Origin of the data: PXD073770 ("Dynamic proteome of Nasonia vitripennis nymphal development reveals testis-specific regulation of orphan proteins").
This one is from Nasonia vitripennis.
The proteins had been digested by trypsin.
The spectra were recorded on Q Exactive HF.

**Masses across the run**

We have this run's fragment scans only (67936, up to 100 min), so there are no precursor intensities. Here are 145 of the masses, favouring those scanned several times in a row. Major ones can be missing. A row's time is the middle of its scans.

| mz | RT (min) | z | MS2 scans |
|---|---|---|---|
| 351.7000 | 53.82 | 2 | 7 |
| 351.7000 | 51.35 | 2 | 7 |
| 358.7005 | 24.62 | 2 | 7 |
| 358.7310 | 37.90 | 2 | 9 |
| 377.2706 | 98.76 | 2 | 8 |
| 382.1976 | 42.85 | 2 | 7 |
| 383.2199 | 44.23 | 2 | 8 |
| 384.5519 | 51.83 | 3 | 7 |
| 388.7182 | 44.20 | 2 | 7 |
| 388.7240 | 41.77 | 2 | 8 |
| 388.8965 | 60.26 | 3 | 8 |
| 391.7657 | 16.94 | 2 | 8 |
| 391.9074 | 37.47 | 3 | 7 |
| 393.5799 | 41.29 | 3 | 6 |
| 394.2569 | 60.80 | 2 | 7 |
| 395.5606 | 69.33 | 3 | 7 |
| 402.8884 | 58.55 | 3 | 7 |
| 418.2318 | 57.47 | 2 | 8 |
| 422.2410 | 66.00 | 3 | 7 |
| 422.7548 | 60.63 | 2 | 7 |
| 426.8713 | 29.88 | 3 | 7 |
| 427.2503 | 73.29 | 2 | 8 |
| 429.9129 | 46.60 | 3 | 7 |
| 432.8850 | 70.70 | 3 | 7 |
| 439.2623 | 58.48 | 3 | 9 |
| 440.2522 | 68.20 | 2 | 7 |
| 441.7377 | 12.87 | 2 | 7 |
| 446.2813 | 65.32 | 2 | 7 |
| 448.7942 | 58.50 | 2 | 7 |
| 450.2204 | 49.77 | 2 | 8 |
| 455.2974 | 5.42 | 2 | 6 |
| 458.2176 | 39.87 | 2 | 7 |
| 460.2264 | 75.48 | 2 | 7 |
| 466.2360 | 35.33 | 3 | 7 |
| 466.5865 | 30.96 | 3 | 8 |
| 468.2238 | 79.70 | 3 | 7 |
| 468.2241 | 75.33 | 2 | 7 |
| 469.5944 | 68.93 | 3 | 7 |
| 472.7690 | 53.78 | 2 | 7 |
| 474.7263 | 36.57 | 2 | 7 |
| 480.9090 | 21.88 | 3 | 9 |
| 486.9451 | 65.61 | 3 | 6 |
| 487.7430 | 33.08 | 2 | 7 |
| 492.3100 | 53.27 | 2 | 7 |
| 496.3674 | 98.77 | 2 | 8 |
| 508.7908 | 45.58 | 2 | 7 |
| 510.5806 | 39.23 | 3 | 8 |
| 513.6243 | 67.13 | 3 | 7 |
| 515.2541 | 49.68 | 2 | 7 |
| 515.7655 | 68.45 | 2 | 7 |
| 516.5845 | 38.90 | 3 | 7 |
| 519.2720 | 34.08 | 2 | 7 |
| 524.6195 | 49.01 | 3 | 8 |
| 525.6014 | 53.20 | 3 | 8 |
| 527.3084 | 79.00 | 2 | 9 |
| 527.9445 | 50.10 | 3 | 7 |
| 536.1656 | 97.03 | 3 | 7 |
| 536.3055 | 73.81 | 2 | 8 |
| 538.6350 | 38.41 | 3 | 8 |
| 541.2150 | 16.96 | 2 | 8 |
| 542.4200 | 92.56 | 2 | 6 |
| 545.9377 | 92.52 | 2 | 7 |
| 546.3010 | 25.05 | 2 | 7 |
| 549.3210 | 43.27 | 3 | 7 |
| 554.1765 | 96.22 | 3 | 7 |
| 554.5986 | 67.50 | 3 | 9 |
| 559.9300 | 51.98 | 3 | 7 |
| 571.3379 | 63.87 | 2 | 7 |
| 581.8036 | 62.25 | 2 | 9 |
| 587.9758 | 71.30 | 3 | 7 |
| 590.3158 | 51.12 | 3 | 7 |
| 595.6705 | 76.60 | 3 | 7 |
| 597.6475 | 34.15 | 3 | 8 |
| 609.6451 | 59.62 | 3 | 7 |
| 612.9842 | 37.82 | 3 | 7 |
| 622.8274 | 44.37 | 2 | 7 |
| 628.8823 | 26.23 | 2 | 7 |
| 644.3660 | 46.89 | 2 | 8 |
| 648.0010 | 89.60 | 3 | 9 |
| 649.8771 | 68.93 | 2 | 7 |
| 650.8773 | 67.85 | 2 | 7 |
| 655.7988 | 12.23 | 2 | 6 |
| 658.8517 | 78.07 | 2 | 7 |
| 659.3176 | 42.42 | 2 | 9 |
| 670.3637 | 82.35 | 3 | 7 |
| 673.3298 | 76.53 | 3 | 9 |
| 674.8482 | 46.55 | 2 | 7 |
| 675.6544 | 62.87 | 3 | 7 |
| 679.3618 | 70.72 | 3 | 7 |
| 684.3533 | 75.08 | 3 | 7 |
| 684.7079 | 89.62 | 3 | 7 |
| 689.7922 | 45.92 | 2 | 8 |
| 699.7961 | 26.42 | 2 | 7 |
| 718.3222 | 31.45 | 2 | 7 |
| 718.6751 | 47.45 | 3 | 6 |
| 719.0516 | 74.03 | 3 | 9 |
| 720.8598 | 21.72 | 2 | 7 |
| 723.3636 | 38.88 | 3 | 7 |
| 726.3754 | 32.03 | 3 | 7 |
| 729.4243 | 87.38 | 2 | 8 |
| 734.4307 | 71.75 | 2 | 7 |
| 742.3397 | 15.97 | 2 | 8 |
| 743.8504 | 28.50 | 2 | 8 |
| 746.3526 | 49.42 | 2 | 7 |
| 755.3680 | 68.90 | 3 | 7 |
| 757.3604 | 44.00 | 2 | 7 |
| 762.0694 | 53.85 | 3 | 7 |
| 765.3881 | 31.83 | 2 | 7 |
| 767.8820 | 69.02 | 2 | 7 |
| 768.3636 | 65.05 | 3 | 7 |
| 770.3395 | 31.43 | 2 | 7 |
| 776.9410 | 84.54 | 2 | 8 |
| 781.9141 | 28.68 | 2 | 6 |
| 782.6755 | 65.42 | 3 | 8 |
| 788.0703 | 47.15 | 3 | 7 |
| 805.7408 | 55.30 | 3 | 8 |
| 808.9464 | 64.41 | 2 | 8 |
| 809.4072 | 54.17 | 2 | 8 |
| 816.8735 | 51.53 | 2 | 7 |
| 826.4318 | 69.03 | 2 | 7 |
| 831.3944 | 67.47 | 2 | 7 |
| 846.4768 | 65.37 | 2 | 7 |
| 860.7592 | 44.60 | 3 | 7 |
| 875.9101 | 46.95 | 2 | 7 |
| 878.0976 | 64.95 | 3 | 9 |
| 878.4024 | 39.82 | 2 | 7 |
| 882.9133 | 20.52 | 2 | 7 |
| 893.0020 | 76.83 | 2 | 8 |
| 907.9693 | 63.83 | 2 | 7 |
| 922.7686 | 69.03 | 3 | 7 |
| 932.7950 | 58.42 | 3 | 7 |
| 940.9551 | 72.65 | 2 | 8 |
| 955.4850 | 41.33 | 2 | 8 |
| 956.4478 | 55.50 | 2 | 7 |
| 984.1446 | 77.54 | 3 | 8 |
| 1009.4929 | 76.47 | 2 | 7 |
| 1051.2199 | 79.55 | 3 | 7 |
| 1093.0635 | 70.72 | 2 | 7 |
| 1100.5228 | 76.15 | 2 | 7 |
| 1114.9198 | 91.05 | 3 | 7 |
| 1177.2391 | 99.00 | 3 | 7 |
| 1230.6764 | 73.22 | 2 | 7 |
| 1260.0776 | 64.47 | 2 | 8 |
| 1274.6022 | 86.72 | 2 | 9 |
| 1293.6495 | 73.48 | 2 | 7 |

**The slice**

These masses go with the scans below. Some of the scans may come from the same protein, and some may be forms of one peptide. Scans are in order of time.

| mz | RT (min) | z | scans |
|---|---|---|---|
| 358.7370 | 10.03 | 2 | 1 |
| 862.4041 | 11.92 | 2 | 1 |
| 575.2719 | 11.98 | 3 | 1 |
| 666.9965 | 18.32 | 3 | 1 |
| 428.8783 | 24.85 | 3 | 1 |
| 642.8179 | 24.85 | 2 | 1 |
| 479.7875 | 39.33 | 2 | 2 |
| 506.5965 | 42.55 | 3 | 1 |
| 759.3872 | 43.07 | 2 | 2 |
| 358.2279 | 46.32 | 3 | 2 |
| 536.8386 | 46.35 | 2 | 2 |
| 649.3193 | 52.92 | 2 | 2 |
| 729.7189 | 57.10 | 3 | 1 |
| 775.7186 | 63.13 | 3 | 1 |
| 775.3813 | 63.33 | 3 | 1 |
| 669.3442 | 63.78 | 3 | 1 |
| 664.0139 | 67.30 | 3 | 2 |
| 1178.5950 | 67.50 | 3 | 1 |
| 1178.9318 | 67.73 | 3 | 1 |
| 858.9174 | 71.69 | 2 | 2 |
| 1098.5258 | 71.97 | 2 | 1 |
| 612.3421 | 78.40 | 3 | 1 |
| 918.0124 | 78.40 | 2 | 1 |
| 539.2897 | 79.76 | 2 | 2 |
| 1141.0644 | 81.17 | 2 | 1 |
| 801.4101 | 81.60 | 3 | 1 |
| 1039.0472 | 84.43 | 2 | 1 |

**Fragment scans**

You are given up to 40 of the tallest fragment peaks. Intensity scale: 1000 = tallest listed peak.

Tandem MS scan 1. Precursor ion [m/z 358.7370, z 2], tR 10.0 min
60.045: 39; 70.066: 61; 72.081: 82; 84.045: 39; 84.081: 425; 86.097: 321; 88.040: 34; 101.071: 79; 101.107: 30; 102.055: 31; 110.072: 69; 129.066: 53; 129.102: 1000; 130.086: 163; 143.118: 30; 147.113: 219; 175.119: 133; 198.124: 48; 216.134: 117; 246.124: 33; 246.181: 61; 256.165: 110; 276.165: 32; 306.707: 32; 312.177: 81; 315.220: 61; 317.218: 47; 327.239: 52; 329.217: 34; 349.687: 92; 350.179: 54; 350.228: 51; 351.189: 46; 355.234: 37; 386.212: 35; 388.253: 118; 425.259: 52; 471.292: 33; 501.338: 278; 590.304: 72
Peptide call: SKLAAVK (strong)
Source protein: Sidoreflexin (100113883, A0A7M7HAM0)
Peak identities: [(147.113, "y1"), (246.181, "y2"), (317.218, "y3"), (388.253, "y4"), (501.338, "y5"), (315.220, "y6 2+"), (216.134, "b2"), (329.217, "b3"), (471.292, "b5"), (129.102, "y1-H2O"), (130.086, "y1-NH3"), (306.707, "y6-NH3 2+"), (198.124, "b2-H2O"), (60.045, "a1"), (256.165, "int. LAA"), (355.234, "int. LAAV"), (72.081, "immonium V"), (84.081, "immonium K-NH3"), (86.097, "immonium L/I"), (101.107, "immonium K")]

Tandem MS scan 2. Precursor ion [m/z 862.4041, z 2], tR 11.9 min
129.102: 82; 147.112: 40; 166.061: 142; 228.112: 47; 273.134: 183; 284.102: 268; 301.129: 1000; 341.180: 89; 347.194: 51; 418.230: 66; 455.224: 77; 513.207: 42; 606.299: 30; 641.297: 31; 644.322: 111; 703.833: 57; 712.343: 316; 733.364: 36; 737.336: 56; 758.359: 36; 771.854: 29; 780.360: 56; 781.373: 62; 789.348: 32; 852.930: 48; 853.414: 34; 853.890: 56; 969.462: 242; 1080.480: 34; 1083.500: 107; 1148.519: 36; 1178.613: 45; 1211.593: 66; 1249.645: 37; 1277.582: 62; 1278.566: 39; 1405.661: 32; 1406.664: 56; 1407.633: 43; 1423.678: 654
Peptide call: YHPDKNPNNPEAAEK (very strong)
Source protein: J domain-containing protein (A0A7M7QFK9)
Peak identities: [(147.112, "y1"), (347.194, "y3"), (418.230, "y4"), (644.322, "y6"), (758.359, "y7"), (969.462, "y9"), (1083.500, "y10"), (1211.593, "y11"), (606.299, "y11 2+"), (1423.678, "y13"), (712.343, "y13 2+"), (301.129, "b2"), (513.207, "b4"), (641.297, "b5"), (1080.480, "b9"), (789.348, "b14 2+"), (129.102, "y1-H2O"), (1405.661, "y13-H2O"), (1406.664, "y13-NH3"), (703.833, "y13-NH3 2+"), (771.854, "y14-H2O 2+"), (737.336, "b6-H2O"), (273.134, "a2"), (853.890, "parent-NH3 2+"), (341.180, "int. PDK"), (455.224, "int. PDKN")]

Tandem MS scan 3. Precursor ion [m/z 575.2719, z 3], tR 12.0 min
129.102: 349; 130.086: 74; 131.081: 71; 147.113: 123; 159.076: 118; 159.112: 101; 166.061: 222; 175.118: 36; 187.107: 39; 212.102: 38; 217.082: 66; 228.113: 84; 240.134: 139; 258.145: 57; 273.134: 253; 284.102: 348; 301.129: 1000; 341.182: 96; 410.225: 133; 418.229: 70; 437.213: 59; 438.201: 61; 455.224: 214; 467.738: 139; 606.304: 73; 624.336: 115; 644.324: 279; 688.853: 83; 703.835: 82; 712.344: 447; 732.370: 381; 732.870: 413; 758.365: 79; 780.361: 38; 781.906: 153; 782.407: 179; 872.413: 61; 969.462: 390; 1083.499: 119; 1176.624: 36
The same neutral mass as scan 2, in a different charge state and at about the same time. The peaks in common include that scan's y1, y4, y6, y7, y9, y10, y11 2+ and y13 2+.
Peptide call: YHPDKNPNNPEAAEK (very strong)
Source protein: J domain-containing protein (A0A7M7QFK9)
Peak identities: [(147.113, "y1"), (418.229, "y4"), (644.324, "y6"), (758.365, "y7"), (872.413, "y8"), (969.462, "y9"), (1083.499, "y10"), (606.304, "y11 2+"), (712.344, "y13 2+"), (301.129, "b2"), (129.102, "y1-H2O"), (130.086, "y1-NH3"), (258.145, "y2-H2O"), (703.835, "y13-NH3 2+"), (273.134, "a2"), (212.102, "int. NP"), (341.182, "int. PDK"), (455.224, "int. PDKN")]

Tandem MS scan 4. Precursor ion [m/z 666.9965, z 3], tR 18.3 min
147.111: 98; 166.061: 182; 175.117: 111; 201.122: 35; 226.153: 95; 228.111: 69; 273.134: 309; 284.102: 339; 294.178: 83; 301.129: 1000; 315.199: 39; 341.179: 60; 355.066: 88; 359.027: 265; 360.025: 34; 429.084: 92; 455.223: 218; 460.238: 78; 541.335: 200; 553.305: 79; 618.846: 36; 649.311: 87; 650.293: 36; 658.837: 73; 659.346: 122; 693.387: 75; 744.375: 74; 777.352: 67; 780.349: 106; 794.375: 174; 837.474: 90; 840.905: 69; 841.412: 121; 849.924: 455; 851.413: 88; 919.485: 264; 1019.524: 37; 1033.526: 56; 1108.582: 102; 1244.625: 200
Against scan 3, this peptide measures about 275.17 Da heavier. Recurring here: scan 3's b2 and y1. Shifted by that mass, divided by the ion's charge: scan 3's y4 to 693.387 (y6 here), y6 to 919.485 (y8 here), y7 to 1033.526 (y9 here), y9 to 1244.625 (y11 here), y13 2+ to 849.924 (y15 2+ here).
Peptide call: YHPDKNPNNPEAAEKFK (strong)
Source protein: J domain-containing protein (A0A7M7QFK9)
Peak identities: [(147.111, "y1"), (294.178, "y2"), (693.387, "y6"), (919.485, "y8"), (1033.526, "y9"), (1244.625, "y11"), (849.924, "y15 2+"), (301.129, "b2"), (840.905, "y15-H2O 2+"), (841.412, "y15-NH3 2+"), (780.349, "b14-H2O 2+"), (273.134, "a2"), (341.179, "int. PDK"), (455.223, "int. PDKN")]

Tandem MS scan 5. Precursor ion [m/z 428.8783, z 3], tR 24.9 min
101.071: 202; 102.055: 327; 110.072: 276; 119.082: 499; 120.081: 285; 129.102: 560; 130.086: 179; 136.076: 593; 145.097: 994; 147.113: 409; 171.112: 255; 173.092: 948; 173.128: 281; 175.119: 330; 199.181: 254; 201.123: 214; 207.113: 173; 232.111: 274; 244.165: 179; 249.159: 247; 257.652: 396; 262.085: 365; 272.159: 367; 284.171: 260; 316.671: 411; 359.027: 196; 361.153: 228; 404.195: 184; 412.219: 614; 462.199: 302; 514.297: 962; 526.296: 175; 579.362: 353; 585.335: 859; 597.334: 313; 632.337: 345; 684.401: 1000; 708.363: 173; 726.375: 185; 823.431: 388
Peptide call: TC(+57.02)VTPEAELHK (very strong)
Source protein: Sidoreflexin (100113883, A0A7M7HAM0)
Peak identities: [(147.113, "y1"), (284.171, "y2"), (526.296, "y4"), (597.334, "y5"), (726.375, "y6"), (823.431, "y7"), (412.219, "y7 2+"), (262.085, "b2"), (361.153, "b3"), (462.199, "b4"), (129.102, "y1-H2O"), (130.086, "y1-NH3"), (708.363, "y6-H2O"), (102.055, "immonium E"), (110.072, "immonium H")]
Apparently also in the isolation window: TAVAPIER [z=2] - b2 173.092, y1 175.119, b3 272.159, y4 514.297, y5 585.335, y6 684.401

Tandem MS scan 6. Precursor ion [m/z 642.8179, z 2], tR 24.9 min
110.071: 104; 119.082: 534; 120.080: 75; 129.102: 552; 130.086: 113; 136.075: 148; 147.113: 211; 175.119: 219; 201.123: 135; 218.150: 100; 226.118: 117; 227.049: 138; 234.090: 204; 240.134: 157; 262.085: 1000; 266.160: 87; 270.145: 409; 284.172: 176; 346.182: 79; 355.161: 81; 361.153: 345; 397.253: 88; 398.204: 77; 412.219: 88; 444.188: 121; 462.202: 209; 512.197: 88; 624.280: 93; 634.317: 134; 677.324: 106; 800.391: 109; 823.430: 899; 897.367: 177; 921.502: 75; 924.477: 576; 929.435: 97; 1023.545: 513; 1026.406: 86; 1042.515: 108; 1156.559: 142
Same neutral mass as scan 5, in a different charge state and at about the same time. Shared peaks include that scan's b2, b3, b4, y1, y2, y7 and y7 2+.
Peptide call: TC(+57.02)VTPEAELHK (very strong)
Source protein: Sidoreflexin (100113883, A0A7M7HAM0)
Peak identities: [(147.113, "y1"), (284.172, "y2"), (397.253, "y3"), (823.430, "y7"), (412.219, "y7 2+"), (924.477, "y8"), (1023.545, "y9"), (262.085, "b2"), (361.153, "b3"), (462.202, "b4"), (129.102, "y1-H2O"), (130.086, "y1-NH3"), (266.160, "y2-H2O"), (444.188, "b4-H2O"), (234.090, "a2"), (201.123, "int. VT"), (677.324, "int. PEAELH"), (110.071, "immonium H")]

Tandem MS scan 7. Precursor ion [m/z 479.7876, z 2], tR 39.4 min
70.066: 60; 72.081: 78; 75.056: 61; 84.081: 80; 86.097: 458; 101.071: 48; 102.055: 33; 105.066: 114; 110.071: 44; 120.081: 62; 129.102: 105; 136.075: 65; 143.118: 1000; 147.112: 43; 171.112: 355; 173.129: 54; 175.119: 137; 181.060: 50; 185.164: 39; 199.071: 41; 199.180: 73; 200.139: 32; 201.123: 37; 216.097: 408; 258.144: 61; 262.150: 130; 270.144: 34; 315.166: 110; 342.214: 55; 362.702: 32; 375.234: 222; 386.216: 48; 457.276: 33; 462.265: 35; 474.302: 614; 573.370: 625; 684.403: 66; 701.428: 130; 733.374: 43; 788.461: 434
Peptide call: GISQVVISR (very strong)
Source protein: Sidoreflexin (100113883, A0A7M7HAM0)
Peak identities: [(175.119, "y1"), (262.150, "y2"), (375.234, "y3"), (474.302, "y4"), (573.370, "y5"), (701.428, "y6"), (788.461, "y7"), (171.112, "b2"), (258.144, "b3"), (457.276, "y4-NH3"), (684.403, "y6-NH3"), (342.214, "y6-H2O 2+"), (386.216, "y7-NH3 2+"), (143.118, "a2"), (173.129, "int. IS-CO"), (201.123, "int. IS"), (216.097, "int. SQ"), (315.166, "int. SQV"), (72.081, "immonium V"), (86.097, "immonium L/I"), (101.071, "immonium Q")]

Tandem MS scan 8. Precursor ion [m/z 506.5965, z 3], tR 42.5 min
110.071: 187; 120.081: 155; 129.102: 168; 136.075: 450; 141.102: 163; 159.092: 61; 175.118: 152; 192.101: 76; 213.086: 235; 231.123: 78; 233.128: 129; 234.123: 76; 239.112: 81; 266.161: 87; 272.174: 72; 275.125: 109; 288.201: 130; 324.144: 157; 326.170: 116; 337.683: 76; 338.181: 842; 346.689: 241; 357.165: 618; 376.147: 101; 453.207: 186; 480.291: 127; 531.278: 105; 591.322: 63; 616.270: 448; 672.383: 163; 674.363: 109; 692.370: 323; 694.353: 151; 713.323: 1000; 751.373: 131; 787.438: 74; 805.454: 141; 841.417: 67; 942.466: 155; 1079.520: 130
Peptide call: KHTLPDLPYDYR (very strong)
Source protein: Superoxide dismutase (100113999, A0A7M7G7Z1)
Peak identities: [(175.118, "y1"), (338.181, "y2"), (453.207, "y3"), (616.270, "y4"), (713.323, "y5"), (357.165, "y5 2+"), (266.161, "b2"), (480.291, "b4"), (692.370, "b6"), (346.689, "b6 2+"), (805.454, "b7"), (674.363, "b6-H2O"), (337.683, "b6-H2O 2+"), (787.438, "b7-H2O"), (213.086, "int. PD"), (239.112, "int. HT"), (326.170, "int. LPD"), (376.147, "int. PYD"), (110.071, "immonium H"), (136.075, "immonium Y")]

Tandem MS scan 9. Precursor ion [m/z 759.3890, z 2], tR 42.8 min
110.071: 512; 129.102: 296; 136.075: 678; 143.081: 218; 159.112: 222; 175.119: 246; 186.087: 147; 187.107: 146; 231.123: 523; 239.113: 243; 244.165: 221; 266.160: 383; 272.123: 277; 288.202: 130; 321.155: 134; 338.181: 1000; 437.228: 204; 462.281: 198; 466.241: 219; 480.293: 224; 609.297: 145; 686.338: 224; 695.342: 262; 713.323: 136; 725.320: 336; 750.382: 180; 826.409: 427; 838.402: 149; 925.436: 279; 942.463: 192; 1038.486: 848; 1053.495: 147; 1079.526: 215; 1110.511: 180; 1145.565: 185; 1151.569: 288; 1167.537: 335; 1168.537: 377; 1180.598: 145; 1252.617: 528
Same neutral mass as scan 8, in a different charge state and at about the same time. The peaks in common include that scan's b2, b4, y1, y2 and y5.
Peptide call: KHTLPDLPYDYR (very strong)
Source protein: Superoxide dismutase (100113999, A0A7M7G7Z1)
Peak identities: [(175.119, "y1"), (338.181, "y2"), (713.323, "y5"), (826.409, "y6"), (1038.486, "y8"), (1151.569, "y9"), (1252.617, "y10"), (695.342, "y11 2+"), (266.160, "b2"), (480.293, "b4"), (1180.598, "b10"), (321.155, "y2-NH3"), (686.338, "y11-H2O 2+"), (462.281, "b4-H2O"), (750.382, "parent-H2O 2+"), (239.113, "int. HT"), (110.071, "immonium H"), (136.075, "immonium Y")]

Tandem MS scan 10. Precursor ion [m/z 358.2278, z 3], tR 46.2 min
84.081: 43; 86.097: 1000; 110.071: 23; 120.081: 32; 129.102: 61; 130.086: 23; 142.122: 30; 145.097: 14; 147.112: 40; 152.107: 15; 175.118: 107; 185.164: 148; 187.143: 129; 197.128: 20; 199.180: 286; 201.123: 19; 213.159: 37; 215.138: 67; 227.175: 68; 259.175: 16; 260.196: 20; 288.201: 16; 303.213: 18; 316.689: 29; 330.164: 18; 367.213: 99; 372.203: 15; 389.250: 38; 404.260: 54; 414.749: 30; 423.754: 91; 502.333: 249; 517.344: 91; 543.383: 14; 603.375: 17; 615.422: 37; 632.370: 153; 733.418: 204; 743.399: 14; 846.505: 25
Peptide call: IILTDLTKR (very strong)
Source protein: J domain-containing protein (A0A7M7QFK9)
Peak identities: [(175.118, "y1"), (303.213, "y2"), (404.260, "y3"), (517.344, "y4"), (259.175, "y4 2+"), (632.370, "y5"), (316.689, "y5 2+"), (733.418, "y6"), (367.213, "y6 2+"), (846.505, "y7"), (423.754, "y7 2+"), (227.175, "b2"), (414.749, "y7-H2O 2+"), (199.180, "a2"), (187.143, "int. LT-CO"), (197.128, "int. LT-H2O"), (215.138, "int. LT"), (330.164, "int. LTD"), (84.081, "immonium K-NH3"), (86.097, "immonium L/I")]

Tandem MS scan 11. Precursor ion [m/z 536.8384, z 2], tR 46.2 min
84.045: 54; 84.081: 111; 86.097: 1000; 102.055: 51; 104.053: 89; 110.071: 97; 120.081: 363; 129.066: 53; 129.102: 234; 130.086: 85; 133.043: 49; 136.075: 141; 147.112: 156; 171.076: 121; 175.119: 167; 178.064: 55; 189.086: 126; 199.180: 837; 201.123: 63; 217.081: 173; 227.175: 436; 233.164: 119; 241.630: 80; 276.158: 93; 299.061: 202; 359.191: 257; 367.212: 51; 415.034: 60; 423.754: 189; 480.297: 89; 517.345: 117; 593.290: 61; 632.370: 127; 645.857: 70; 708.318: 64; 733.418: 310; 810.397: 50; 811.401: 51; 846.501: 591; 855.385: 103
The same neutral mass as scan 10, in a different charge state and at about the same time. The peaks in common include scan 10's b2, y1, y4, y5, y6, y6 2+, y7 and y7 2+.
Peptide call: IILTDLTKR (very strong)
Source protein: J domain-containing protein (A0A7M7QFK9)
Peak identities: [(175.119, "y1"), (517.345, "y4"), (632.370, "y5"), (733.418, "y6"), (367.212, "y6 2+"), (846.501, "y7"), (423.754, "y7 2+"), (480.297, "y8 2+"), (227.175, "b2"), (199.180, "a2"), (189.086, "int. TD-CO"), (217.081, "int. TD"), (84.081, "immonium K-NH3"), (86.097, "immonium L/I")]

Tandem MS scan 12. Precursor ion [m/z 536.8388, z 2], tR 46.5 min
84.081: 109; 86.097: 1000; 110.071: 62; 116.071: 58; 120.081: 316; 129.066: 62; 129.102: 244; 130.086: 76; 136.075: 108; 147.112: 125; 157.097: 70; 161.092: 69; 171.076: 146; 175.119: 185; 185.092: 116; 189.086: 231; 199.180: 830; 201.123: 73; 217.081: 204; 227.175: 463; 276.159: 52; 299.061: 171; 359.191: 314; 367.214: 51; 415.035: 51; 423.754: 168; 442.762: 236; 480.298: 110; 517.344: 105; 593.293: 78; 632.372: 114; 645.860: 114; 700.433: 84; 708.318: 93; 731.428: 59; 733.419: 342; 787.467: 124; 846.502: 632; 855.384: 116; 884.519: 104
The same precursor as scan 11 and at about the same time. The peaks in common include that scan's y1, y4, y5, y6, y6 2+, y7, y7 2+ and y8 2+.
Peptide call: IILTDLTKR (very strong)
Source protein: J domain-containing protein (A0A7M7QFK9)
Peak identities: [(175.119, "y1"), (517.344, "y4"), (632.372, "y5"), (733.419, "y6"), (367.214, "y6 2+"), (846.502, "y7"), (423.754, "y7 2+"), (480.298, "y8 2+"), (227.175, "b2"), (199.180, "a2"), (189.086, "int. TD-CO"), (217.081, "int. TD"), (84.081, "immonium K-NH3"), (86.097, "immonium L/I")]

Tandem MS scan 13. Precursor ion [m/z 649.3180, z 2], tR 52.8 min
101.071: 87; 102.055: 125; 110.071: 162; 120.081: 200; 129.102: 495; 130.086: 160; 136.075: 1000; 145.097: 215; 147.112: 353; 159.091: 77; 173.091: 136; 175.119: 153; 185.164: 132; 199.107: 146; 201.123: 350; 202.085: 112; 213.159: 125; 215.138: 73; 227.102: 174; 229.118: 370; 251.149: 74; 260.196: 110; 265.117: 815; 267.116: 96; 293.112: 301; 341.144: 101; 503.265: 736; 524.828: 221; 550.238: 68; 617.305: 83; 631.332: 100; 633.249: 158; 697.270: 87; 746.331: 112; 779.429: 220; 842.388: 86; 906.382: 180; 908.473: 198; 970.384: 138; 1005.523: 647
Peptide call: YEPENYELLK (very strong)
Source protein: Sidoreflexin (100113883, A0A7M7HAM0)
Peak identities: [(147.112, "y1"), (260.196, "y2"), (779.429, "y6"), (908.473, "y7"), (1005.523, "y8"), (503.265, "y8 2+"), (293.112, "b2"), (633.249, "b5"), (129.102, "y1-H2O"), (130.086, "y1-NH3"), (265.117, "a2"), (199.107, "int. EP-CO"), (227.102, "int. EP"), (341.144, "int. PEN"), (746.331, "int. PENYEL"), (102.055, "immonium E"), (136.075, "immonium Y")]

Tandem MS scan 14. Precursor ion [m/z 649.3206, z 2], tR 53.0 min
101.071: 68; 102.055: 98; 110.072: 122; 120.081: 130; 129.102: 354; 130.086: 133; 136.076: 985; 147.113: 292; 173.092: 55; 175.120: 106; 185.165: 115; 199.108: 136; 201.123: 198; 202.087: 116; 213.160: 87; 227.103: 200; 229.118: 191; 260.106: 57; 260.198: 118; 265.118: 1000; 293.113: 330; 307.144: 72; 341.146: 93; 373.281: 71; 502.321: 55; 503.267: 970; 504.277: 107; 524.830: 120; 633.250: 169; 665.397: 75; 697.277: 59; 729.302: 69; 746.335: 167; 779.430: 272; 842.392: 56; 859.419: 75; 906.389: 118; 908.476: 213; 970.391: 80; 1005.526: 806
The same precursor as scan 13 and at about the same time. The peaks in common include that scan's b2, b5, y1, y2, y6, y7, y8 and y8 2+.
Peptide call: YEPENYELLK (very strong)
Source protein: Sidoreflexin (100113883, A0A7M7HAM0)
Peak identities: [(147.113, "y1"), (260.198, "y2"), (373.281, "y3"), (502.321, "y4"), (779.430, "y6"), (908.476, "y7"), (1005.526, "y8"), (503.267, "y8 2+"), (293.113, "b2"), (633.250, "b5"), (129.102, "y1-H2O"), (130.086, "y1-NH3"), (265.118, "a2"), (199.108, "int. EP-CO"), (227.103, "int. EP"), (341.146, "int. PEN"), (746.335, "int. PENYEL"), (102.055, "immonium E"), (136.076, "immonium Y")]

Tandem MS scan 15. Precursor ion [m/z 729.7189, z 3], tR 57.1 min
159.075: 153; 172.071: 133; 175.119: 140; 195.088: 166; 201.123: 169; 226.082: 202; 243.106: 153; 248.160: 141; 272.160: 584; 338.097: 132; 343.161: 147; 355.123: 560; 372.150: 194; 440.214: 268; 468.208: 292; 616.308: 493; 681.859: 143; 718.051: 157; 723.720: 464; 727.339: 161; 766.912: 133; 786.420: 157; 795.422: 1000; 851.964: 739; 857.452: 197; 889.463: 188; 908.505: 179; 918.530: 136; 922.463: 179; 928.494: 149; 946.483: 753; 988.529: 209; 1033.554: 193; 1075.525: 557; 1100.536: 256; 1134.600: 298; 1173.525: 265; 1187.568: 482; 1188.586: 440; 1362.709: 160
Peptide call: QNEILGGIDLTDDEGKKLTK (very strong)
Source protein: Sidoreflexin (100113883, A0A7M7HAM0)
Peak identities: [(248.160, "y2"), (918.530, "y8"), (1033.554, "y9"), (1134.600, "y10"), (1362.709, "y12"), (681.859, "y12 2+"), (766.912, "y14 2+"), (795.422, "y15 2+"), (851.964, "y16 2+"), (908.505, "y17 2+"), (243.106, "b2"), (372.150, "b3"), (786.420, "y15-H2O 2+"), (226.082, "b2-NH3"), (355.123, "b3-NH3"), (468.208, "b4-NH3"), (922.463, "b9-H2O"), (723.720, "parent-H2O 3+"), (343.161, "int. GGID")]
Apparently also in the isolation window: SAISGDAIQPDAWK [z=2] - b2 159.075, b3 272.160, y5 616.308, y7 857.452, y8 928.494, y10 1100.536, y11 1187.568

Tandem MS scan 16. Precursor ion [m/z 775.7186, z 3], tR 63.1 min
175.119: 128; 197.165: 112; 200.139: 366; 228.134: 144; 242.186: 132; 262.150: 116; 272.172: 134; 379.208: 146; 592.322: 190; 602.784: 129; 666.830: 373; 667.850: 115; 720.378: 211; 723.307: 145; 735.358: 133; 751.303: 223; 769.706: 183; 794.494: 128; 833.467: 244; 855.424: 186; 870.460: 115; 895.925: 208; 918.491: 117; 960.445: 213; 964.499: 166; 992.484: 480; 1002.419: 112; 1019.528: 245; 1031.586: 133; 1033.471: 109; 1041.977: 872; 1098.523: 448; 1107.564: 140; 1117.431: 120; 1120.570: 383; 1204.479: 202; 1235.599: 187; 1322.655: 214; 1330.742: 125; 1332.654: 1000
Peptide call: KLYESSFHPDTGELQNVFGR selected as M+1 (very strong)
Source protein: Sidoreflexin (100113883, A0A7M7HAM0)
Peak identities: [(175.119, "y1"), (379.208, "y3"), (592.322, "y5"), (720.378, "y6"), (833.467, "y7"), (1019.528, "y9"), (1120.570, "y10"), (1235.599, "y11"), (1332.654, "y12"), (666.830, "y12 2+"), (735.358, "y13 2+"), (895.925, "y16 2+"), (960.445, "y17 2+"), (1041.977, "y18 2+"), (1098.523, "y19 2+"), (242.186, "b2"), (855.424, "b7"), (992.484, "b8"), (602.784, "b10 2+"), (1033.471, "y18-NH3 2+"), (769.706, "parent-NH3 3+")]

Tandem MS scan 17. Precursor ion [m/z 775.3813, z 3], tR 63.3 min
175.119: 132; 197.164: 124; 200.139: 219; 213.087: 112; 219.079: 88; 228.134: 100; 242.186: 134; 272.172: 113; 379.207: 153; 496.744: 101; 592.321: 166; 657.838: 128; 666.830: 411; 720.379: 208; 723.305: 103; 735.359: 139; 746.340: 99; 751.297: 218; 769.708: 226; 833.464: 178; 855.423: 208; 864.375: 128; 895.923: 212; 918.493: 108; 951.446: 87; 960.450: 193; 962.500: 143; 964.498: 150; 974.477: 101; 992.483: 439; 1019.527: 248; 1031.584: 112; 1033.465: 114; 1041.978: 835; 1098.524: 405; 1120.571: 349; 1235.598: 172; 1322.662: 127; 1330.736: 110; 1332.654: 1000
Peptide call: KLYESSFHPDTGELQNVFGR (very strong)
Source protein: Sidoreflexin (100113883, A0A7M7HAM0)
Peak identities: [(175.119, "y1"), (379.207, "y3"), (592.321, "y5"), (720.379, "y6"), (833.464, "y7"), (962.500, "y8"), (1019.527, "y9"), (1120.571, "y10"), (1235.598, "y11"), (1332.654, "y12"), (666.830, "y12 2+"), (735.359, "y13 2+"), (895.923, "y16 2+"), (960.450, "y17 2+"), (1041.978, "y18 2+"), (1098.524, "y19 2+"), (242.186, "b2"), (855.423, "b7"), (992.483, "b8"), (496.744, "b8 2+"), (746.340, "b13 2+"), (951.446, "y17-H2O 2+"), (1033.465, "y18-NH3 2+"), (974.477, "b8-H2O"), (769.708, "parent-NH3 3+"), (213.087, "int. PD")]

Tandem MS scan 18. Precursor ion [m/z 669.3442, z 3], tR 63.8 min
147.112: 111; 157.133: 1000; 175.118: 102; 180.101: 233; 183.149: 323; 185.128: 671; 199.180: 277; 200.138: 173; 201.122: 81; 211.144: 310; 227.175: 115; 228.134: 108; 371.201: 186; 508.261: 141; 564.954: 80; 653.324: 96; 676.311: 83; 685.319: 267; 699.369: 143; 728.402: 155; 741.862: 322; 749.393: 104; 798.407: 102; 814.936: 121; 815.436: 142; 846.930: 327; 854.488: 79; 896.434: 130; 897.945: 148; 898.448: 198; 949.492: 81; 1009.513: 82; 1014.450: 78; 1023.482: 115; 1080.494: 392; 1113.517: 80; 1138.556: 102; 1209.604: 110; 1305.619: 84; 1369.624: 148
Peptide call: ALEPIIC(+57.02)AEIM(+15.99)QLHHSK (very strong)
Source protein: Superoxide dismutase (100113999, A0A7M7G7Z1)
Peak identities: [(147.112, "y1"), (371.201, "y3"), (508.261, "y4"), (749.393, "y6"), (896.434, "y7"), (1009.513, "y8"), (1138.556, "y9"), (1209.604, "y10"), (1369.624, "y11"), (685.319, "y11 2+"), (741.862, "y12 2+"), (798.407, "y13 2+"), (846.930, "y14 2+"), (564.954, "y14 3+"), (185.128, "b2"), (676.311, "y11-H2O 2+"), (157.133, "a2"), (183.149, "int. PI-CO"), (199.180, "int. II-CO"), (211.144, "int. PI"), (227.175, "int. II")]

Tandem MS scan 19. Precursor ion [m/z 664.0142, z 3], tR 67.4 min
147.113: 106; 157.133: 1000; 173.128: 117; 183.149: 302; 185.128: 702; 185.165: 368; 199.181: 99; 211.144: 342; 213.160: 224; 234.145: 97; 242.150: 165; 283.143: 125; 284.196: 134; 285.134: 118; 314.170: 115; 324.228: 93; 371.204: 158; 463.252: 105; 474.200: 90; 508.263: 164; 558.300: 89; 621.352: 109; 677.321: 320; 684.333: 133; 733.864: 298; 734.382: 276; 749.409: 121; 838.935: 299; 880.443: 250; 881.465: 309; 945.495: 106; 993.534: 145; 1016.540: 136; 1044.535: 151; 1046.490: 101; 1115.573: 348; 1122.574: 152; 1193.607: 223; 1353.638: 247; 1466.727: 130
Against scan 18, the neutral mass is about 15.99 Da lighter. The peaks in common include that scan's b2, y1, y3, y4 and y6. Shifted by that mass: that scan's y7 to 880.443, y8 to 993.534, y9 to 1122.574, y10 to 1193.607, y11 to 1353.638.
Peptide call: ALEPIIC(+57.02)AEIMQLHHSK (very strong)
Source protein: Superoxide dismutase (100113999, A0A7M7G7Z1)
Peak identities: [(147.113, "y1"), (234.145, "y2"), (371.204, "y3"), (508.263, "y4"), (621.352, "y5"), (749.409, "y6"), (880.443, "y7"), (993.534, "y8"), (1122.574, "y9"), (1193.607, "y10"), (1353.638, "y11"), (677.321, "y11 2+"), (1466.727, "y12"), (733.864, "y12 2+"), (838.935, "y14 2+"), (185.128, "b2"), (314.170, "b3"), (157.133, "a2"), (183.149, "int. PI-CO"), (211.144, "int. PI"), (242.150, "int. QL"), (324.228, "int. PII"), (474.200, "int. IC(+57.02)AE")]

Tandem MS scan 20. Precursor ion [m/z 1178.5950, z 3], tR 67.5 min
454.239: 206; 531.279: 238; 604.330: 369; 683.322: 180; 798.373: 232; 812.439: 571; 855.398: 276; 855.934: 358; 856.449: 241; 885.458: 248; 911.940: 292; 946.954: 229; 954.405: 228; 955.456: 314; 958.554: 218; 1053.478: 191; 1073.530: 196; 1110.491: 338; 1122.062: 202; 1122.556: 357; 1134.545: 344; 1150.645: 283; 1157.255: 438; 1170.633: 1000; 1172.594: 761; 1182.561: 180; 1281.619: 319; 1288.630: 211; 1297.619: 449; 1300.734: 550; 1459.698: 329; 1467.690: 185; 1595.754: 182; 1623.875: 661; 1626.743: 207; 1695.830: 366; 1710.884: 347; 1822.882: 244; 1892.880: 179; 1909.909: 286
Peptide call: FNGGGHLNHSIFWQNLSPNGGKPDAALVSQIEK selected as M+1 (strong)
Source protein: Superoxide dismutase (100113999, A0A7M7G7Z1)
Peak identities: [(604.330, "y5"), (958.554, "y9"), (1170.633, "y11"), (1623.875, "y16"), (812.439, "y16 2+"), (1710.884, "y17"), (683.322, "b7"), (1134.545, "b11"), (1281.619, "b12"), (1467.690, "b13"), (1595.754, "b14"), (798.373, "b14 2+"), (855.398, "b15 2+"), (1822.882, "b16"), (911.940, "b16 2+"), (1909.909, "b17"), (955.456, "b17 2+"), (1892.880, "b17-NH3"), (946.954, "b17-NH3 2+"), (1172.594, "parent-NH3 3+"), (454.239, "int. PNGGK")]

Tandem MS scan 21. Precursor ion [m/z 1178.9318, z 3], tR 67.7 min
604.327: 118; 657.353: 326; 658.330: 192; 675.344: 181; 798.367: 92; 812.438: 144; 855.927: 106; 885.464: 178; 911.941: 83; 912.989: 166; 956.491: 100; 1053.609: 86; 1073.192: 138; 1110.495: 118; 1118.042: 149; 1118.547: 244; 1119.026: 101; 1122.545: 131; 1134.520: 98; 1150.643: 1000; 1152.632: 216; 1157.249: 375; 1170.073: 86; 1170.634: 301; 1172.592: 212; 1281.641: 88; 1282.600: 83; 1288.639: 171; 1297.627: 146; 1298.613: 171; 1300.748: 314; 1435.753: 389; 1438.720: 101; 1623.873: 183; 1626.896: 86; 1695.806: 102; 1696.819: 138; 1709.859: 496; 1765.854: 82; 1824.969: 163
Peptide call: FNGGGHLNHSIFWQNLSPNGGKPDAALVSQIEK selected as M+2 (weak); FN(+0.98)GGGHLNHSIFWQNLSPNGGKPDAALVSQIEK selected as M+1 (very weak)
Source protein: Superoxide dismutase (100113999, A0A7M7G7Z1), if the peptide is right
Peak identities, taking the likeliest candidate: [(604.327, "y5"), (1170.634, "y11"), (1623.873, "y16"), (812.438, "y16 2+"), (798.367, "b14 2+"), (911.941, "b16 2+"), (1118.042, "b21 2+"), (1152.632, "y11-H2O"), (1172.592, "parent-NH3 3+"), (1118.547, "b21 2+ 13C")]

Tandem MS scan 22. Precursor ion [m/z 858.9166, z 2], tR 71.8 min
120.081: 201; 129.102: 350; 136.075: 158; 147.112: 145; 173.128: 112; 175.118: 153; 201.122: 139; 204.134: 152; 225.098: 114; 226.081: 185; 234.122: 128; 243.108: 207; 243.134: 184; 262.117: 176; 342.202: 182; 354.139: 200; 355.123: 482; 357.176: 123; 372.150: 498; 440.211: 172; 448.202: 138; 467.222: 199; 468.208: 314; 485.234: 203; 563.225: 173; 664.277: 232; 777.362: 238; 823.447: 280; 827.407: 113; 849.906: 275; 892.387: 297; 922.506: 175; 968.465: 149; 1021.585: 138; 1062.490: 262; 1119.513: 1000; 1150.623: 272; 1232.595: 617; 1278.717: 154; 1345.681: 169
Relative to scan 15, the neutral mass is about 470.32 Da lighter. Recurring here: that scan's b2 and b3. Shifted by that mass: that scan's y8 to 448.202 (y4 here), y9 to 563.225 (y5 here), y10 to 664.277 (y6 here), y12 to 892.387 (y8 here).
Peptide call: QNEILGGIDLTDDEGK (very strong)
Source protein: Sidoreflexin (100113883, A0A7M7HAM0)
Peak identities: [(147.112, "y1"), (204.134, "y2"), (448.202, "y4"), (563.225, "y5"), (664.277, "y6"), (777.362, "y7"), (892.387, "y8"), (1062.490, "y10"), (1119.513, "y11"), (1232.595, "y12"), (1345.681, "y13"), (243.108, "b2"), (372.150, "b3"), (485.234, "b4"), (129.102, "y1-H2O"), (225.098, "b2-H2O"), (226.081, "b2-NH3"), (354.139, "b3-H2O"), (355.123, "b3-NH3"), (467.222, "b4-H2O"), (468.208, "b4-NH3"), (849.906, "parent-H2O 2+"), (243.134, "int. EI"), (342.202, "int. IDL"), (357.176, "int. NEI")]

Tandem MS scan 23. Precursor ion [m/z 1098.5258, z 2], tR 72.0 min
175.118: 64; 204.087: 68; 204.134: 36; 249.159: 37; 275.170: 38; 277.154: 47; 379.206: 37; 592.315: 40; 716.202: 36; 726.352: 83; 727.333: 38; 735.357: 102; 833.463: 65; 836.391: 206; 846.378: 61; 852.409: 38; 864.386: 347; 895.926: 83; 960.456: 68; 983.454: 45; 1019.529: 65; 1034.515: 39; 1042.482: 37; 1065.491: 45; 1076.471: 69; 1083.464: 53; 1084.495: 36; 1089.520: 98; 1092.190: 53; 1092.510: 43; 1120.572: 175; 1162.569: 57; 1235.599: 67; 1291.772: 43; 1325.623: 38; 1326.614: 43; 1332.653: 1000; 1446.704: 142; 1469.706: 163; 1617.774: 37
Against scan 17, this peptide measures about 128.09 Da lighter. The peaks in common include scan 17's y7, y9, y10, y11, y12, y13 2+, y16 2+ and y17 2+. Shifted by that mass: scan 17's b7 to 727.333 (b6 here), b8 to 864.386 (b7 here).
Peptide call: LYESSFHPDTGELQNVFGR (very strong)
Source protein: Sidoreflexin (100113883, A0A7M7HAM0)
Peak identities: [(175.118, "y1"), (379.206, "y3"), (592.315, "y5"), (833.463, "y7"), (1019.529, "y9"), (1120.572, "y10"), (1235.599, "y11"), (1332.653, "y12"), (1469.706, "y13"), (735.357, "y13 2+"), (852.409, "y15 2+"), (895.926, "y16 2+"), (960.456, "y17 2+"), (277.154, "b2"), (727.333, "b6"), (864.386, "b7"), (1076.471, "b9"), (726.352, "y13-H2O 2+"), (846.378, "b7-H2O"), (249.159, "a2"), (836.391, "a7"), (1089.520, "parent-H2O 2+")]

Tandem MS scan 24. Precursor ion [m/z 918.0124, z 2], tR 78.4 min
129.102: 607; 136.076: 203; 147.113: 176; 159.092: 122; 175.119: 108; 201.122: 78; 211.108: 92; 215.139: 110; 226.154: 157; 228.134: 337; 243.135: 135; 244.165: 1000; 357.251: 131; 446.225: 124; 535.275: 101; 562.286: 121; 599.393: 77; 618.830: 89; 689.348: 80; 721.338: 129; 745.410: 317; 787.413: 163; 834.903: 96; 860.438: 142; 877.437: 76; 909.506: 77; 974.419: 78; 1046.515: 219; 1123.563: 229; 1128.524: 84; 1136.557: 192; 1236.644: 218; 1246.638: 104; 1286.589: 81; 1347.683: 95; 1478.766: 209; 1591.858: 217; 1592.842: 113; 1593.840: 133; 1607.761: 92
Peptide call: KLSTSGDSLYAILEIPK (strong)
Source protein: J domain-containing protein (A0A7M7QFK9)
Peak identities: [(147.113, "y1"), (244.165, "y2"), (357.251, "y3"), (1593.840, "y15"), (689.348, "b7"), (1123.563, "b11"), (562.286, "b11 2+"), (1236.644, "b12"), (618.830, "b12 2+"), (1478.766, "b14"), (1591.858, "b15"), (129.102, "y1-H2O"), (226.154, "y2-H2O"), (909.506, "parent-NH3 2+"), (201.122, "int. LS"), (215.139, "int. LE-CO"), (243.135, "int. LE"), (136.076, "immonium Y")]

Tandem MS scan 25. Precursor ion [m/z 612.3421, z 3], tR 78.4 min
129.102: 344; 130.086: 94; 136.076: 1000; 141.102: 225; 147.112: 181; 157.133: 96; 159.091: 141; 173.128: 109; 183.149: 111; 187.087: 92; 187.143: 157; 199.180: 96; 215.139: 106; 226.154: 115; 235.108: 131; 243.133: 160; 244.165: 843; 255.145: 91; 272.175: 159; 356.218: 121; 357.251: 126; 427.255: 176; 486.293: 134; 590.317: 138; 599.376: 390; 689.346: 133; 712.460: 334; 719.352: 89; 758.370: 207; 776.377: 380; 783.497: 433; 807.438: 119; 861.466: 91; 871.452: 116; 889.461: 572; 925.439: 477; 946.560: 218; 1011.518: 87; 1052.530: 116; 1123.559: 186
The same neutral mass as scan 24, in a different charge state and at about the same time. Shared peaks include that scan's b7, b11, y1, y2 and y3.
Peptide call: KLSTSGDSLYAILEIPK (very strong)
Source protein: J domain-containing protein (A0A7M7QFK9)
Peak identities: [(147.112, "y1"), (244.165, "y2"), (357.251, "y3"), (486.293, "y4"), (599.376, "y5"), (712.460, "y6"), (783.497, "y7"), (946.560, "y8"), (689.346, "b7"), (776.377, "b8"), (889.461, "b9"), (1052.530, "b10"), (1123.559, "b11"), (129.102, "y1-H2O"), (130.086, "y1-NH3"), (226.154, "y2-H2O"), (758.370, "b8-H2O"), (871.452, "b9-H2O"), (861.466, "a9"), (215.139, "int. LE-CO"), (235.108, "int. YA"), (243.133, "int. LE"), (356.218, "int. ILE"), (427.255, "int. AILE"), (136.076, "immonium Y")]

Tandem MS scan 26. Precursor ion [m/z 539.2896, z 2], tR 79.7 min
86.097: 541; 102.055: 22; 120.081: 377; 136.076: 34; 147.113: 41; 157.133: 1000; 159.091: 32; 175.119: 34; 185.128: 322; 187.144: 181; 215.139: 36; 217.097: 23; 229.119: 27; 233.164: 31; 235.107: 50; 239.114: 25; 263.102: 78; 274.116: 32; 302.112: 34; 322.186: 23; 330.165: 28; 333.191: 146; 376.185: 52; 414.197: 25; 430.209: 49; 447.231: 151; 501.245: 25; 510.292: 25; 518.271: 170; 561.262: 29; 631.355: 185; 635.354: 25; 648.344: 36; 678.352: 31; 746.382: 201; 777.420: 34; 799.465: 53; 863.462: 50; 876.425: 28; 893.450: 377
Peptide call: AIFDIANWK (very strong)
Source protein: Superoxide dismutase (100113999, A0A7M7G7Z1)
Peak identities: [(147.113, "y1"), (333.191, "y2"), (518.271, "y4"), (746.382, "y6"), (893.450, "y7"), (185.128, "b2"), (430.209, "y3-NH3"), (501.245, "y4-NH3"), (876.425, "y7-NH3"), (157.133, "a2"), (229.119, "int. DI"), (235.107, "int. FD-CO"), (263.102, "int. FD"), (376.185, "int. IFD"), (414.197, "int. DIAN"), (86.097, "immonium L/I"), (120.081, "immonium F"), (159.091, "immonium W")]

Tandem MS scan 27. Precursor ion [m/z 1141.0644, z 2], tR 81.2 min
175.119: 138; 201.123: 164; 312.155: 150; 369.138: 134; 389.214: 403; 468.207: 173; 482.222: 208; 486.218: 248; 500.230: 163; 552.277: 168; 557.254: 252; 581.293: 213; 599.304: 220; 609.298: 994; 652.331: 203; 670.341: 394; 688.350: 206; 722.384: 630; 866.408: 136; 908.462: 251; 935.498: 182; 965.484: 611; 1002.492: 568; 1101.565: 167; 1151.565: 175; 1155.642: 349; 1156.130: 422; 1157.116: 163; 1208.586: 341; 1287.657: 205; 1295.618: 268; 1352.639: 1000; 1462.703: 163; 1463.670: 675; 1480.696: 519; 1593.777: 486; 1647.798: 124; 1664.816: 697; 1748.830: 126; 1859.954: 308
Peptide call: LSESTVAIQGSGWGWLGYNQK (very strong)
Source protein: Superoxide dismutase (100113999, A0A7M7G7Z1)
Peak identities: [(389.214, "y3"), (552.277, "y4"), (609.298, "y5"), (722.384, "y6"), (908.462, "y7"), (965.484, "y8"), (1151.565, "y9"), (1208.586, "y10"), (1295.618, "y11"), (1352.639, "y12"), (1480.696, "y13"), (1593.777, "y14"), (1664.816, "y15"), (201.123, "b2"), (688.350, "b7"), (1463.670, "y13-NH3"), (1647.798, "y15-NH3"), (312.155, "b3-H2O"), (500.230, "b5-H2O"), (599.304, "b6-H2O"), (670.341, "b7-H2O")]

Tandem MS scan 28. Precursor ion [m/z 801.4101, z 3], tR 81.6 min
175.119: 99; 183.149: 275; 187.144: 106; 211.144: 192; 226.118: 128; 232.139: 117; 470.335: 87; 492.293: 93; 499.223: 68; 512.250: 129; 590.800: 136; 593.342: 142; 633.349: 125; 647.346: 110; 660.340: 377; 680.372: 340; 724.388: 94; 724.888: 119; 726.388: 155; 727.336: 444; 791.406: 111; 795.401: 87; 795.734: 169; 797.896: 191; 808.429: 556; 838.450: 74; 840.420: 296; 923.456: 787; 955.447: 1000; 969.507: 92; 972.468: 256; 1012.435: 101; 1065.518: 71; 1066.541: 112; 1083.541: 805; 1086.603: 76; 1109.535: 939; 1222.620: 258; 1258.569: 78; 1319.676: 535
Peptide call: (+42.01)-ANDRLDLDKPLWDQSTFLGR (very strong)
Source protein: Sidoreflexin (100113883, A0A7M7HAM0)
Peak identities: [(175.119, "y1"), (232.139, "y2"), (492.293, "y4"), (593.342, "y5"), (680.372, "y6"), (808.429, "y7"), (923.456, "y8"), (1109.535, "y9"), (1222.620, "y10"), (1319.676, "y11"), (660.340, "y11 2+"), (724.388, "y12 2+"), (838.450, "y14 2+"), (499.223, "b4"), (727.336, "b6"), (840.420, "b7"), (955.447, "b8"), (1083.541, "b9"), (590.800, "b10 2+"), (647.346, "b11 2+"), (797.896, "b13 2+"), (791.406, "y7-NH3"), (795.401, "parent-H2O 3+"), (795.734, "parent-NH3 3+"), (183.149, "int. PL-CO"), (211.144, "int. PL"), (512.250, "int. PLWD"), (724.888, "y12 2+ 13C")]

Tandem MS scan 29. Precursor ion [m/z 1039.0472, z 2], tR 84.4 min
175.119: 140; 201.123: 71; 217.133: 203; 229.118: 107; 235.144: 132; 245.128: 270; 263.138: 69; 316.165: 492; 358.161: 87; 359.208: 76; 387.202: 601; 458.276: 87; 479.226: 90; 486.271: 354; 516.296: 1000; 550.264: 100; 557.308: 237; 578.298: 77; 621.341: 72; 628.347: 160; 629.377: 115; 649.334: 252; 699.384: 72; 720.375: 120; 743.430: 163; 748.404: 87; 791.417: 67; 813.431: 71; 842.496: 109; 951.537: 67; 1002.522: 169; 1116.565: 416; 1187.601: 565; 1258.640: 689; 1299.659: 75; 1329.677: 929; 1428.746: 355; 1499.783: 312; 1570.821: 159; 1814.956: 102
Peptide call: YVPFAAVAAANC(+57.02)VNIPLMR (strong)
Source protein: Sidoreflexin (100113883, A0A7M7HAM0)
Peak identities: [(175.119, "y1"), (516.296, "y4"), (629.377, "y5"), (743.430, "y6"), (842.496, "y7"), (1002.522, "y8"), (1116.565, "y9"), (1187.601, "y10"), (1258.640, "y11"), (1329.677, "y12"), (1428.746, "y13"), (1499.783, "y14"), (1570.821, "y15"), (1814.956, "y17"), (263.138, "b2"), (578.298, "b5"), (649.334, "b6"), (748.404, "b7"), (245.128, "b2-H2O"), (235.144, "a2"), (621.341, "a6"), (316.165, "int. PFA"), (387.202, "int. PFAA"), (486.271, "int. PFAAV"), (557.308, "int. PFAAVA")]

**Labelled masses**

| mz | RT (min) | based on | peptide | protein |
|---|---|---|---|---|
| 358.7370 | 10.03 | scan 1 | SKLAAVK | Sidoreflexin (A0A7M7HAM0) |
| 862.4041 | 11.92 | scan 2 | YHPDKNPNNPEAAEK | J domain-containing protein (A0A7M7QFK9) |
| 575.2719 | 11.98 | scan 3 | YHPDKNPNNPEAAEK | J domain-containing protein (A0A7M7QFK9) |
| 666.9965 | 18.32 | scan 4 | YHPDKNPNNPEAAEKFK | J domain-containing protein (A0A7M7QFK9) |
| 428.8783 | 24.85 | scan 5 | TC(+57.02)VTPEAELHK | Sidoreflexin (A0A7M7HAM0) |
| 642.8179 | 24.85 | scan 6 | TC(+57.02)VTPEAELHK | Sidoreflexin (A0A7M7HAM0) |
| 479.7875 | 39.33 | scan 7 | GISQVVISR | Sidoreflexin (A0A7M7HAM0) |
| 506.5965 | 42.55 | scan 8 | KHTLPDLPYDYR | Superoxide dismutase (A0A7M7G7Z1) |
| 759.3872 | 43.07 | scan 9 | KHTLPDLPYDYR | Superoxide dismutase (A0A7M7G7Z1) |
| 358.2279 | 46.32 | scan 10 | IILTDLTKR | J domain-containing protein (A0A7M7QFK9) |
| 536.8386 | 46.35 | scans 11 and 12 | IILTDLTKR | J domain-containing protein (A0A7M7QFK9) |
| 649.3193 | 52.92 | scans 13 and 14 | YEPENYELLK | Sidoreflexin (A0A7M7HAM0) |
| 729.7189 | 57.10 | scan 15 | QNEILGGIDLTDDEGKKLTK | Sidoreflexin (A0A7M7HAM0) |
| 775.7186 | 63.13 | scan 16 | KLYESSFHPDTGELQNVFGR selected as M+1 | Sidoreflexin (A0A7M7HAM0) |
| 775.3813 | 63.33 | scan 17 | KLYESSFHPDTGELQNVFGR | Sidoreflexin (A0A7M7HAM0) |
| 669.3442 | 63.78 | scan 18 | ALEPIIC(+57.02)AEIM(+15.99)QLHHSK | Superoxide dismutase (A0A7M7G7Z1) |
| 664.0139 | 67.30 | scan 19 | ALEPIIC(+57.02)AEIMQLHHSK | Superoxide dismutase (A0A7M7G7Z1) |
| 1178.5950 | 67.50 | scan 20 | FNGGGHLNHSIFWQNLSPNGGKPDAALVSQIEK selected as M+1 | Superoxide dismutase (A0A7M7G7Z1) |
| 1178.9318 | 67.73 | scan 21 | FNGGGHLNHSIFWQNLSPNGGKPDAALVSQIEK selected as M+2 (only a guess) | Superoxide dismutase (A0A7M7G7Z1), if the peptide is right |
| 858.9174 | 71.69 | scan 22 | QNEILGGIDLTDDEGK | Sidoreflexin (A0A7M7HAM0) |
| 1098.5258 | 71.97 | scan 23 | LYESSFHPDTGELQNVFGR | Sidoreflexin (A0A7M7HAM0) |
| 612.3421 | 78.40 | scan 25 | KLSTSGDSLYAILEIPK | J domain-containing protein (A0A7M7QFK9) |
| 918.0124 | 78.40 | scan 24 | KLSTSGDSLYAILEIPK | J domain-containing protein (A0A7M7QFK9) |
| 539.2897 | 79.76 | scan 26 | AIFDIANWK | Superoxide dismutase (A0A7M7G7Z1) |
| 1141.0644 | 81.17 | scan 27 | LSESTVAIQGSGWGWLGYNQK | Superoxide dismutase (A0A7M7G7Z1) |
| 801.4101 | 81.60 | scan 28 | (+42.01)-ANDRLDLDKPLWDQSTFLGR | Sidoreflexin (A0A7M7HAM0) |
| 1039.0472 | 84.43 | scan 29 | YVPFAAVAAANC(+57.02)VNIPLMR | Sidoreflexin (A0A7M7HAM0) |

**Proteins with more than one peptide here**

- Scans 1, 5, 6, 7, 13, 14, 15, 16, 17, 22, 23, 28 and 29: 10 peptides of Sidoreflexin (100113883, A0A7M7HAM0). These scans cover residues 2-21, 33-43, 70-89, 177-231 and 299-308 of its 326 residues.
- Scans 2, 3, 4, 10, 11, 12, 24 and 25: 4 peptides of J domain-containing protein (A0A7M7QFK9). These scans cover residues 5-21, 39-55 and 62-70 of its 274 residues.
- Scans 8, 9, 18, 19, 20, 26 and 27: 5 peptides of Superoxide dismutase (100113999, A0A7M7G7Z1). These scans cover residues 23-51, 88-120, 132-152 and 200-208 of its 220 residues. Scan 21 may belong here too.